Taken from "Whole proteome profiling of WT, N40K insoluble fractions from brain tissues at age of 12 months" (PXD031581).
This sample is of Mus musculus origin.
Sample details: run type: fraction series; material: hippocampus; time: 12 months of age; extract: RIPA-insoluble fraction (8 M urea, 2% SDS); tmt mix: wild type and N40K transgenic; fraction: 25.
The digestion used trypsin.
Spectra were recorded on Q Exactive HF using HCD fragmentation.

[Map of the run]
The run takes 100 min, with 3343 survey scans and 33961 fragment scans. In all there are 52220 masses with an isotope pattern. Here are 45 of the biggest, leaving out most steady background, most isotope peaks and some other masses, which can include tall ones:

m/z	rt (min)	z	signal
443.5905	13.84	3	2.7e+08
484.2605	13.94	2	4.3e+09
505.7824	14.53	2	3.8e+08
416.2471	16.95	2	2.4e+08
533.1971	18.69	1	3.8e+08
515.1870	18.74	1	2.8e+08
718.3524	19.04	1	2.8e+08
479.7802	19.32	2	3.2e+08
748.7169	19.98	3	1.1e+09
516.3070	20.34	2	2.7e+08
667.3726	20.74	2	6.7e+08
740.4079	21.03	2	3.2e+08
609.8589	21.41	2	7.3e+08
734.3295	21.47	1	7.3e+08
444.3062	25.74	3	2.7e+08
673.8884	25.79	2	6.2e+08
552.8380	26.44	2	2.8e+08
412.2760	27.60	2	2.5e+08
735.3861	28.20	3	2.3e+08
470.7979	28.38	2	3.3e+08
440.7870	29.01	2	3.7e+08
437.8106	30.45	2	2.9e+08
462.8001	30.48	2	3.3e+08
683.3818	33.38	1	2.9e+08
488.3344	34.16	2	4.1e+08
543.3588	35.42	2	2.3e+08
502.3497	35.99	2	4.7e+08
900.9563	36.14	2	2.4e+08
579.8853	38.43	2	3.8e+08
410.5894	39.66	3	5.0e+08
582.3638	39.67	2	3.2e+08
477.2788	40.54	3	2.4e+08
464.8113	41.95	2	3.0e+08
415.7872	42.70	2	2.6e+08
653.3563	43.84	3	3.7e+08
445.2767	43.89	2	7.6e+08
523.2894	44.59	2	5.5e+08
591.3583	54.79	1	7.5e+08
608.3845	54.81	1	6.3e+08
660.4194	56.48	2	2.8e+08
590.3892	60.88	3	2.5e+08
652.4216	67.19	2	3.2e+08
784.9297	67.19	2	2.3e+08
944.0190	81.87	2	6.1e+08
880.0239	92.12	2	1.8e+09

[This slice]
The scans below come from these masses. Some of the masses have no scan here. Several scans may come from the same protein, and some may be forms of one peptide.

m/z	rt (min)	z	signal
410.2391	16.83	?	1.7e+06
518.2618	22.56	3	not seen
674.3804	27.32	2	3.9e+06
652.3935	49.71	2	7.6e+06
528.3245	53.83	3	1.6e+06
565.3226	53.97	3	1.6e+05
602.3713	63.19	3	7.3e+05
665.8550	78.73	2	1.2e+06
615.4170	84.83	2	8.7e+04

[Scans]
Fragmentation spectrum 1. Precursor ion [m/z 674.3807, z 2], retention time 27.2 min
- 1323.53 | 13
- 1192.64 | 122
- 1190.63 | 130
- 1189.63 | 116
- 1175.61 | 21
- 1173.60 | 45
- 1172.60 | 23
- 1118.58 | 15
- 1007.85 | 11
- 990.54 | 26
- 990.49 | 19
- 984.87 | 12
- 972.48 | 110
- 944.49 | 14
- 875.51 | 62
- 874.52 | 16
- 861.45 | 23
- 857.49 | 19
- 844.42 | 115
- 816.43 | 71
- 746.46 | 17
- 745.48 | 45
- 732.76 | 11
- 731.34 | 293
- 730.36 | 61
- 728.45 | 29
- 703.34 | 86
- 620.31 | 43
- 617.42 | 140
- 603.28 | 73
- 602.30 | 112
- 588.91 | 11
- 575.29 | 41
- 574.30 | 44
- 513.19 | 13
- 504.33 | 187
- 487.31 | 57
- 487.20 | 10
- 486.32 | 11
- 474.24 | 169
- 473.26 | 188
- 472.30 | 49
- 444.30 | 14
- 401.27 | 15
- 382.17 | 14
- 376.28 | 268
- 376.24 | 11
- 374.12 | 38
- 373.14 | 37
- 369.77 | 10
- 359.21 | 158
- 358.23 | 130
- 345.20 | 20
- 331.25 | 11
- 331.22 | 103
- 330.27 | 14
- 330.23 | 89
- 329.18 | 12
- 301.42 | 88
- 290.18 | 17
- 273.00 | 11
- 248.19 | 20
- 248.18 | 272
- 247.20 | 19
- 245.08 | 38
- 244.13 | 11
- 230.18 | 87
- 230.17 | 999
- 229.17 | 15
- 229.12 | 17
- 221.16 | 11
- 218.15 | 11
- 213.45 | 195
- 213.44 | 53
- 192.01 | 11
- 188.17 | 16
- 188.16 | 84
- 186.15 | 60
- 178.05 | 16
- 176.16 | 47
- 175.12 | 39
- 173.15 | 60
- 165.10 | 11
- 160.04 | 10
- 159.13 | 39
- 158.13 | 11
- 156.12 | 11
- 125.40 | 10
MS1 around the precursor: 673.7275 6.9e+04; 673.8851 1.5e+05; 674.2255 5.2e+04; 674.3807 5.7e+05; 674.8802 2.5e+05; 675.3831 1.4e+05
Annotated peaks: 376.28 (y1 +K[TMT6plex]) | 504.33 (y2 +Q) | 617.42 (y3 +L) | 746.46 (y4 +E) | 875.51 (y5 +E) | 359.21 (b1 +[TMT6plex]-E) | 473.26 (b2 +N) | 602.30 (b3 +E) | 731.34 (b4 +E) | 844.42 (b5 +L) | 972.48 (b6 +Q) | 486.32 (y2-H2O) | 487.31 (y2-NH3) | 728.45 (y4-H2O) | 857.49 (y5-H2O) | 331.22 (a1) | 574.30 (a3) | 703.34 (a4) | 816.43 (a5) | 944.49 (a6) | 373.14 (internal NEE) | 230.17 (cleaved tag)
Assignment: [TMT6plex]-ENEELQK[TMT6plex] - 0.90

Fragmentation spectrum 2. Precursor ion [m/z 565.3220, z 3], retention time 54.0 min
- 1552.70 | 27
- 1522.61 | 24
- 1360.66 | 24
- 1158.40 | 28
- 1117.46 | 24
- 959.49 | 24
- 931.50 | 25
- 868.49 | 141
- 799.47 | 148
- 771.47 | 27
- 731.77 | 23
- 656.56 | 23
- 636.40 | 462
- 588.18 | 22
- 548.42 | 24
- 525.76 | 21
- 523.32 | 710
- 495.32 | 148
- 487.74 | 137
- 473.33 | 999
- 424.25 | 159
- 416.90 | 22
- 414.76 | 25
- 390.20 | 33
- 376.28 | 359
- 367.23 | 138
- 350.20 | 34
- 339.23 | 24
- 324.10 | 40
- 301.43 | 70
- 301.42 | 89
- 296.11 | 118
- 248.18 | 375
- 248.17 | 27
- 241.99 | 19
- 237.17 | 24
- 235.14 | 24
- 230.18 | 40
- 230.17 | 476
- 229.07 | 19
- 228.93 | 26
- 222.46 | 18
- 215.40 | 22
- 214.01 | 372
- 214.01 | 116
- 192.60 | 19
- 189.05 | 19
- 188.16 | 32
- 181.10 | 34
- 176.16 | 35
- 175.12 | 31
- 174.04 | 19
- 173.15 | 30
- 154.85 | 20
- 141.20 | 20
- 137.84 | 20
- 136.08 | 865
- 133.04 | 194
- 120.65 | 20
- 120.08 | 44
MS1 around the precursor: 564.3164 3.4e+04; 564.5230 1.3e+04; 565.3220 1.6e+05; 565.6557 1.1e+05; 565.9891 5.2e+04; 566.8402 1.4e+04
Annotated peaks: 376.28 (y1 +K[TMT6plex]) | 473.33 (y2 +P) | 237.17 (y2++) | 367.23 (b1 +[TMT6plex]-H) | 424.25 (b2 +G) | 523.32 (b3 +V) | 636.40 (b4 +I) | 799.47 (b5 +Y) | 959.49 (b6 +C[Carbamidomethyl]) | 339.23 (a1) | 495.32 (a3) | 771.47 (a5) | 931.50 (a6) | 296.11 (internal YC[Carbamidomethyl]-CO) | 324.10 (internal YC[Carbamidomethyl]) | 133.04 (Imm-C(cam)) | 136.08 (Imm-Y) | 230.17 (cleaved tag)
Assignment: [TMT6plex]-HGVIYC[Carbamidomethyl]YVPK[TMT6plex] - 0.99

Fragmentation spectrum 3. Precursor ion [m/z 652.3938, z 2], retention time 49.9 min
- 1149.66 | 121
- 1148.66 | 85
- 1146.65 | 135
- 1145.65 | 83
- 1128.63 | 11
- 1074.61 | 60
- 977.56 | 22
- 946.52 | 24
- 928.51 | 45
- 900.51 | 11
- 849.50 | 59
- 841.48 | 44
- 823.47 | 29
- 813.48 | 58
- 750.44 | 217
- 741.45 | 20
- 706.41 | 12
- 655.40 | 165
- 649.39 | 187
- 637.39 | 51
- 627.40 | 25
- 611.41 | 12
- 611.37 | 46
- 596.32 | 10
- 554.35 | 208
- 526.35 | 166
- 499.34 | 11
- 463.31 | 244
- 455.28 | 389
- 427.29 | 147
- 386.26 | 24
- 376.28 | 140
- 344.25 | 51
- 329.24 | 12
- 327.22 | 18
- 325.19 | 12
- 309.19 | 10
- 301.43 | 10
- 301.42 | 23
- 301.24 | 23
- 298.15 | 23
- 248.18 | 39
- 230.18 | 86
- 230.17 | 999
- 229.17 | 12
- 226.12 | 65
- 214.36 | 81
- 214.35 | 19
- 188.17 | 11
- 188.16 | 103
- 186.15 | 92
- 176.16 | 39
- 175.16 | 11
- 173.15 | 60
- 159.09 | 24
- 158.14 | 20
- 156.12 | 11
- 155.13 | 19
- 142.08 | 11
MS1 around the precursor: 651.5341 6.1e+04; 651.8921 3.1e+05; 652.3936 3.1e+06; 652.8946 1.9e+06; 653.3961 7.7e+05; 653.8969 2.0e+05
Annotated peaks: 376.28 (y1 +K[TMT6plex]) | 463.31 (y2 +S) | 649.39 (y3 +W) | 750.44 (y4 +T) | 849.50 (y5 +V) | 977.56 (y6 +Q) | 327.22 (b1 +[TMT6plex]-P) | 455.28 (b2 +Q) | 554.35 (b3 +V) | 655.40 (b4 +T) | 841.48 (b5 +W) | 928.51 (b6 +S) | 637.39 (b4-H2O) | 823.47 (b5-H2O) | 427.29 (a2) | 526.35 (a3) | 627.40 (a4) | 813.48 (a5) | 900.51 (a6) | 159.09 (Imm-W) | 230.17 (cleaved tag)
Assignment: [TMT6plex]-PQVTWSK[TMT6plex] - 0.85; alternatively anything else - 0.15

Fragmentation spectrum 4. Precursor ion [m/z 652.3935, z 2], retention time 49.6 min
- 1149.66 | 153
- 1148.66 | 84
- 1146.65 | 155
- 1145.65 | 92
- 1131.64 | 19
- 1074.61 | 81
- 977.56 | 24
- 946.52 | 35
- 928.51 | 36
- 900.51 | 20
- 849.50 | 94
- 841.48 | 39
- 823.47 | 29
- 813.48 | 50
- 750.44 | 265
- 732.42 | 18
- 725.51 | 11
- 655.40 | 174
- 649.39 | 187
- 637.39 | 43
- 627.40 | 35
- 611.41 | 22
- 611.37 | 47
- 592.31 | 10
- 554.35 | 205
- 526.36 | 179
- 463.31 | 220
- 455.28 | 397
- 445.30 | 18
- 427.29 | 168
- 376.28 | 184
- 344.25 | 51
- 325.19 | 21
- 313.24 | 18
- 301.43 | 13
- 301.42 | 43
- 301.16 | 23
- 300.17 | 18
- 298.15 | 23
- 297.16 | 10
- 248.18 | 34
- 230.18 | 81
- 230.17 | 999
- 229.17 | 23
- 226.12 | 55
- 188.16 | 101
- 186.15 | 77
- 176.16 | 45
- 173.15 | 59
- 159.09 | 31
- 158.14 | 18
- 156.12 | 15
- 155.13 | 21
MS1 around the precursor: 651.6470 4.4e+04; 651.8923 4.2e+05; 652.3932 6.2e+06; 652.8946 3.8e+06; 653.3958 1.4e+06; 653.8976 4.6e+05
The same precursor as scan 3 and at about the same time. The peaks in common include that scan's b5, b6, y1, y2, y3, y4, y5 and y6.
Annotated peaks: 376.28 (y1 +K[TMT6plex]) | 463.31 (y2 +S) | 649.39 (y3 +W) | 750.44 (y4 +T) | 849.50 (y5 +V) | 977.56 (y6 +Q) | 455.28 (b2 +[TMT6plex]-PQ) | 554.35 (b3 +V) | 655.40 (b4 +T) | 841.48 (b5 +W) | 928.51 (b6 +S) | 445.30 (y2-H2O) | 732.42 (y4-H2O) | 637.39 (b4-H2O) | 823.47 (b5-H2O) | 427.29 (a2) | 526.36 (a3) | 627.40 (a4) | 813.48 (a5) | 900.51 (a6) | 159.09 (Imm-W) | 230.17 (cleaved tag)
Assignment: [TMT6plex]-PQVTWSK[TMT6plex] - 0.90

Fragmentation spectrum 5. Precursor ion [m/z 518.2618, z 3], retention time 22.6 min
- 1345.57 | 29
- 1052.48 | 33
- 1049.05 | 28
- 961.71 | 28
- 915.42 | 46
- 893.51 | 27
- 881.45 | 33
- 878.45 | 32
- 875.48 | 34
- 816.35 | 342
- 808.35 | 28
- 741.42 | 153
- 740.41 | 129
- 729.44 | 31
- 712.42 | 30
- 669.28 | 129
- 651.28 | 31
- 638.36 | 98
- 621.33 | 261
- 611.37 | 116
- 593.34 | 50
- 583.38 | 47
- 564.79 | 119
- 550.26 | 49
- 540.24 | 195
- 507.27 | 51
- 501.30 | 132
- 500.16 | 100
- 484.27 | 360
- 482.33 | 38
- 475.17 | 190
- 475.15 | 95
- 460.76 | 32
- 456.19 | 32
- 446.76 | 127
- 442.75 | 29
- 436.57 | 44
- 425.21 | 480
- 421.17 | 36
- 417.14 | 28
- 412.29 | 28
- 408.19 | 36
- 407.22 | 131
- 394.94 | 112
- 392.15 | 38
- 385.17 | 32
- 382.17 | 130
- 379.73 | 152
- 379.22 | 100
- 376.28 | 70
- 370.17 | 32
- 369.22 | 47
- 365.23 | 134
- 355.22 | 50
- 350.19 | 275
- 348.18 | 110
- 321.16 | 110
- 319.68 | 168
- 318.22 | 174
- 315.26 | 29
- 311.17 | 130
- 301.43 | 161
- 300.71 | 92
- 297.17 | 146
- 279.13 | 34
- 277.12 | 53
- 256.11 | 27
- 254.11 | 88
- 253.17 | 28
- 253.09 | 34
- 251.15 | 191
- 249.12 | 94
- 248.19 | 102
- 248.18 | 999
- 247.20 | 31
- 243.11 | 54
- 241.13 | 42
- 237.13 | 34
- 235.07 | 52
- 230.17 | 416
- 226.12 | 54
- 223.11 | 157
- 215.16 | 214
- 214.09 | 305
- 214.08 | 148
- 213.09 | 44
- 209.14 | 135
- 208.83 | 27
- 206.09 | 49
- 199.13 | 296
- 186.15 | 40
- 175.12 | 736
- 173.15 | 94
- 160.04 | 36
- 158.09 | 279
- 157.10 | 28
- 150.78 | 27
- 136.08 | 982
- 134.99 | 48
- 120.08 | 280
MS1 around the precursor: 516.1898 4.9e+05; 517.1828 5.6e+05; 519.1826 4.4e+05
Annotated peaks: 175.12 (y1 +R) | 425.21 (y3 +SY) | 540.24 (y4 +D) | 669.28 (y5 +E) | 816.35 (y6 +F) | 915.42 (y7 +V) | 1052.48 (y8 +H) | 501.30 (b2 +[TMT6plex]-RD) | 251.15 (b2++) | 638.36 (b3 +H) | 319.68 (b3++) | 369.22 (b4++ +V) | 442.75 (b5++ +F) | 507.27 (b6++ +E) | 564.79 (b7++ +D) | 158.09 (y1-NH3) | 321.16 (y2-NH3) | 408.19 (y3-NH3) | 651.28 (y5-H2O) | 484.27 (b2-NH3) | 621.33 (b3-NH3) | 311.17 (b3-NH3++) | 209.14 (internal HV-CO) | 237.13 (internal HV) | 249.12 (internal FE-CO) | 253.09 (internal DH) | 277.12 (internal FE) | 392.15 (internal FED) | 120.08 (Imm-F) | 136.08 (Imm-Y) | 230.17 (cleaved tag)
Assignment: [TMT6plex]-RDHVFEDSYR - 0.99

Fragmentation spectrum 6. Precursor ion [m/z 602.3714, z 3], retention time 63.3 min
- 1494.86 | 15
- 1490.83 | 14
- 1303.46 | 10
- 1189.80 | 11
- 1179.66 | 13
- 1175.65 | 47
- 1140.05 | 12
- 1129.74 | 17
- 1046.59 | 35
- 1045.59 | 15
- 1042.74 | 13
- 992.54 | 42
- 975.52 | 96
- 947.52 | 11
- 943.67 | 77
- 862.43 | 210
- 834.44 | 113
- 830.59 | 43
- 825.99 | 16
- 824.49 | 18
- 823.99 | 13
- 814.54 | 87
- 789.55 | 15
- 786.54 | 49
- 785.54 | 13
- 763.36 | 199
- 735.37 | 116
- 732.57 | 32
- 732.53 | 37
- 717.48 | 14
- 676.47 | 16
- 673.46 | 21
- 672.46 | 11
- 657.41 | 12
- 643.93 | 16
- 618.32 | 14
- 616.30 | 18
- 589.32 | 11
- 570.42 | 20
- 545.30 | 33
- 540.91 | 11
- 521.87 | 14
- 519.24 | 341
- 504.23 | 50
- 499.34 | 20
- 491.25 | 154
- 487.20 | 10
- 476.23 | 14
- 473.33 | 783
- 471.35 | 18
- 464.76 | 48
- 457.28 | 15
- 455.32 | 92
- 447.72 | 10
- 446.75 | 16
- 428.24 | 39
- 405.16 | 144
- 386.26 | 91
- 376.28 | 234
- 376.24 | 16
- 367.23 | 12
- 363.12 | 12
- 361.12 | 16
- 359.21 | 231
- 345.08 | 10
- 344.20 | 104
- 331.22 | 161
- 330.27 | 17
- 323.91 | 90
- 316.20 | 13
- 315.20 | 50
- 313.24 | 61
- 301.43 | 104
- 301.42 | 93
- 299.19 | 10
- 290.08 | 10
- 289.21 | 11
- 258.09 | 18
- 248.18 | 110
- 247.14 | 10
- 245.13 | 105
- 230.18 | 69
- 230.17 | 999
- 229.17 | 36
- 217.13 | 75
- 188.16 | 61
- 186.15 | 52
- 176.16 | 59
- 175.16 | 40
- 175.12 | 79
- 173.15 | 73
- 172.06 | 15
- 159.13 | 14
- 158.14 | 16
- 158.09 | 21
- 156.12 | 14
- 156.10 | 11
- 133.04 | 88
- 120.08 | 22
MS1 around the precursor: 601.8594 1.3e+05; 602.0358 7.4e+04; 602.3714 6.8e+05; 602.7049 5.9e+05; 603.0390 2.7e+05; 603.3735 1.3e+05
Annotated peaks: 376.28 (y1 +K[TMT6plex]) | 473.33 (y2 +P) | 830.59 (y3 +K[TMT6plex]) | 943.67 (y4 +I) | 1042.74 (y5 +V) | 521.87 (y5++) | 1189.80 (y6 +F) | 643.93 (y7++ +P) | 359.21 (b1 +[TMT6plex]-E) | 519.24 (b2 +C[Carbamidomethyl]) | 616.30 (b3 +P) | 763.36 (b4 +F) | 862.43 (b5 +V) | 975.52 (b6 +I) | 455.32 (y2-H2O) | 331.22 (a1) | 491.25 (a2) | 735.37 (a4) | 834.44 (a5) | 947.52 (a6) | 344.20 (internal PFV) | 405.16 (internal C[Carbamidomethyl]PF) | 457.28 (internal PFVI) | 504.23 (internal C[Carbamidomethyl]PFV) | 570.42 (internal VIK[TMT6plex]) | 717.48 (internal FVIK[TMT6plex]) | 814.54 (internal PFVIK[TMT6plex]) | 120.08 (Imm-F) | 133.04 (Imm-C(cam)) | 230.17 (cleaved tag)
Assignment: [TMT6plex]-EC[Carbamidomethyl]PFVIK[TMT6plex]PK[TMT6plex] - 0.99

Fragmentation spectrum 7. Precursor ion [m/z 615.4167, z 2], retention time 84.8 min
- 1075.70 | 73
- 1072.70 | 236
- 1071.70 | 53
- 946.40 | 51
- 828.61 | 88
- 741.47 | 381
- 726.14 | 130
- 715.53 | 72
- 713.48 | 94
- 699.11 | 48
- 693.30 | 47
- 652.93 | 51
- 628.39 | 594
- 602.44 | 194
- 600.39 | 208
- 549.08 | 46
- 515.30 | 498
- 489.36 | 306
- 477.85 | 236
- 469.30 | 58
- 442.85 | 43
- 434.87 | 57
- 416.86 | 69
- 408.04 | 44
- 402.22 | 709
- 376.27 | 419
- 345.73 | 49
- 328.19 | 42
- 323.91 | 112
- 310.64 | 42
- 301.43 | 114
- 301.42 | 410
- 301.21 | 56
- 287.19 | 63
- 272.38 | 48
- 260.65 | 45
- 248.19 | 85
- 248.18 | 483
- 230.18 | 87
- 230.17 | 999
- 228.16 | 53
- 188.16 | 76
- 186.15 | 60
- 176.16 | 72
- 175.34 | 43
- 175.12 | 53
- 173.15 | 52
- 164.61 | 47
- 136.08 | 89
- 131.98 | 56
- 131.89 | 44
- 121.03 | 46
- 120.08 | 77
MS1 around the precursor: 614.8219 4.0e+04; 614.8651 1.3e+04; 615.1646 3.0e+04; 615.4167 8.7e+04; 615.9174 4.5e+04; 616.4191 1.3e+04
Annotated peaks: 376.27 (y1 +K[TMT6plex]) | 489.36 (y2 +L) | 602.44 (y3 +L) | 715.53 (y4 +L) | 828.61 (y5 +L) | 287.19 (b1 +[TMT6plex]-G) | 402.22 (b2 +D) | 515.30 (b3 +L) | 628.39 (b4 +L) | 741.47 (b5 +L) | 600.39 (a4) | 713.48 (a5) | 230.17 (cleaved tag)
Assignment: [TMT6plex]-GDLLLLK[TMT6plex] - 0.99

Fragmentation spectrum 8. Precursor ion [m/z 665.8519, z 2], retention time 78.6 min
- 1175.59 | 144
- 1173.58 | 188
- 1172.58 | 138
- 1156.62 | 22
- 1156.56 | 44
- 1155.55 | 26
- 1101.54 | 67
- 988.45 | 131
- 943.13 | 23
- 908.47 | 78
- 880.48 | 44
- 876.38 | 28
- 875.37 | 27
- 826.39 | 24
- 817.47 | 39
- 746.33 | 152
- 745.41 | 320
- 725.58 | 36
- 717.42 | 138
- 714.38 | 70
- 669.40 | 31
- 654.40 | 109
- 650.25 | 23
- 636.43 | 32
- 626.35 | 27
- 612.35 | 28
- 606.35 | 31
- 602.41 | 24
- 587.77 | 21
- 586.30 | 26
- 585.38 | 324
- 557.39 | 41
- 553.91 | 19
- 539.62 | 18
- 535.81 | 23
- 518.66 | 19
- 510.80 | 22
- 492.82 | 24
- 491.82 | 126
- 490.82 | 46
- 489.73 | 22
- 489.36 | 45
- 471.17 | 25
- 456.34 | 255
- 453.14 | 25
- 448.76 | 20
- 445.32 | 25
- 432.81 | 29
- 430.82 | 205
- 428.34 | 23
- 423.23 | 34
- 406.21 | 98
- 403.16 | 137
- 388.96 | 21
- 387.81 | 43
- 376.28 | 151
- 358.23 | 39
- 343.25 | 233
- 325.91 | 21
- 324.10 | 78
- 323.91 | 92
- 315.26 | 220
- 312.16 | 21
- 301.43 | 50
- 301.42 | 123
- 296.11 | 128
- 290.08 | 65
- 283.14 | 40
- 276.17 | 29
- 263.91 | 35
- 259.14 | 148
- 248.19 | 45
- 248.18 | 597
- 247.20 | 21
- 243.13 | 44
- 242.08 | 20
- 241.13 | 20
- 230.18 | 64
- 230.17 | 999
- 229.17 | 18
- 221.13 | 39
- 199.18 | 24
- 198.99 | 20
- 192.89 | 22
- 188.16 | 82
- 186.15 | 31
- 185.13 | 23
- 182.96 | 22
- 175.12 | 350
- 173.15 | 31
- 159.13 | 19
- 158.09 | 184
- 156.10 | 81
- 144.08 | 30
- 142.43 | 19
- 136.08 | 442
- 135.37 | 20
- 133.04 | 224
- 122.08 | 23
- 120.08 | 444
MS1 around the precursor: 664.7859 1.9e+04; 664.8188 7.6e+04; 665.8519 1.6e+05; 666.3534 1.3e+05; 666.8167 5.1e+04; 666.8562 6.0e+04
Annotated peaks: 175.12 (y1 +R) | 276.17 (y2 +T) | 423.23 (y3 +F) | 586.30 (y4 +Y) | 746.33 (y5 +C[Carbamidomethyl]) | 875.37 (y6 +E) | 988.45 (y7 +L) | 343.25 (b1 +[TMT6plex]-L) | 456.34 (b2 +L) | 585.38 (b3 +E) | 745.41 (b4 +C[Carbamidomethyl]) | 908.47 (b5 +Y) | 158.09 (y1-NH3) | 259.14 (y2-NH3) | 406.21 (y3-NH3) | 315.26 (a1) | 428.34 (a2) | 557.39 (a3) | 717.42 (a4) | 880.48 (a5) | 403.16 (internal LEC[Carbamidomethyl]) | 453.14 (internal EC[Carbamidomethyl]Y) | 471.17 (internal C[Carbamidomethyl]YF) | 120.08 (Imm-F) | 133.04 (Imm-C(cam)) | 136.08 (Imm-Y) | 230.17 (cleaved tag) | 876.38 (y6 iso1)
Assignment: [TMT6plex]-LLEC[Carbamidomethyl]YFTR - 0.90

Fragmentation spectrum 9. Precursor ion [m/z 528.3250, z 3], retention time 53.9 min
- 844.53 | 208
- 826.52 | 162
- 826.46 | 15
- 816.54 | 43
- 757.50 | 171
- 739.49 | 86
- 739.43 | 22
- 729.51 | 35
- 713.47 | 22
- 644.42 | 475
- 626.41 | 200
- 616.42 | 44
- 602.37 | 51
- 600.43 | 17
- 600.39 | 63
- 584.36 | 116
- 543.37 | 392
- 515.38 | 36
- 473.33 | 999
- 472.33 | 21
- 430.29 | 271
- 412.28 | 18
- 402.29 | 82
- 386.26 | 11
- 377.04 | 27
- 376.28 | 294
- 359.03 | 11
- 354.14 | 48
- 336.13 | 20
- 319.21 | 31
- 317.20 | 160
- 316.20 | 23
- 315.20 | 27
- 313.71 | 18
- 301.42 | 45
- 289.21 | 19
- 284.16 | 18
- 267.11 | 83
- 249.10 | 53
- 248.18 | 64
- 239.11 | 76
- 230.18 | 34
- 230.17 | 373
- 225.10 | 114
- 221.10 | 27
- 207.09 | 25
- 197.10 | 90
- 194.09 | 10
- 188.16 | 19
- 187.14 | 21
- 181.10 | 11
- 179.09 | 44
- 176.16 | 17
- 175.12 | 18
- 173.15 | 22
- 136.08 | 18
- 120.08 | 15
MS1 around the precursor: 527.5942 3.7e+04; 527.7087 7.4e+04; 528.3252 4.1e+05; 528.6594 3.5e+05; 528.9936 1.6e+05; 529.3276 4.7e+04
Annotated peaks: 376.28 (y1 +K[TMT6plex]) | 473.33 (y2 +P) | 602.37 (y3 +E) | 739.43 (y4 +H) | 826.46 (y5 +S) | 317.20 (b1 +[TMT6plex]-S) | 430.29 (b2 +I) | 543.37 (b3 +L) | 644.42 (b4 +T) | 757.50 (b5 +L) | 844.53 (b6 +S) | 584.36 (y3-H2O) | 412.28 (b2-H2O) | 626.41 (b4-H2O) | 739.49 (b5-H2O) | 826.52 (b6-H2O) | 289.21 (a1) | 402.29 (a2) | 515.38 (a3) | 616.42 (a4) | 729.51 (a5) | 816.54 (a6) | 197.10 (internal SH-CO) | 207.09 (internal SH-H2O) | 225.10 (internal SH) | 239.11 (internal HE-CO) | 249.10 (internal HE-H2O) | 267.11 (internal HE) | 336.13 (internal SHE-H2O) | 354.14 (internal SHE) | 230.17 (cleaved tag)
Assignment: [TMT6plex]-SILTLSHEPK[TMT6plex] - 0.99

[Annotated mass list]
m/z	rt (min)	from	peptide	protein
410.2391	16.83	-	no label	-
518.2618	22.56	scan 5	[TMT6plex]-RDHVFEDSYR	Huwe1
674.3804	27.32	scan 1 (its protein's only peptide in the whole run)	[TMT6plex]-ENEELQK[TMT6plex]	Trim30a (rests on one peptide)
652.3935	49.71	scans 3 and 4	[TMT6plex]-PQVTWSK[TMT6plex]	-
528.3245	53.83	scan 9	[TMT6plex]-SILTLSHEPK[TMT6plex]	Huwe1
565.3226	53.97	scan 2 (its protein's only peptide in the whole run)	[TMT6plex]-HGVIYC[Carbamidomethyl]YVPK[TMT6plex]	Chst12 (rests on one peptide)
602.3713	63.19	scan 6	[TMT6plex]-EC[Carbamidomethyl]PFVIK[TMT6plex]PK[TMT6plex]	Huwe1
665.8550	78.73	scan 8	[TMT6plex]-LLEC[Carbamidomethyl]YFTR	Huwe1
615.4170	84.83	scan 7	[TMT6plex]-GDLLLLK[TMT6plex]	Gtf3c2

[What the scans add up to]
- Scans 5, 6, 8 and 9: 4 peptides of E3 ubiquitin-protein ligase HUWE1 (Huwe1, Q7TMY8). These scans cover residues 470-478, 830-839, 4026-4035 and 4126-4133 of its 4377 residues.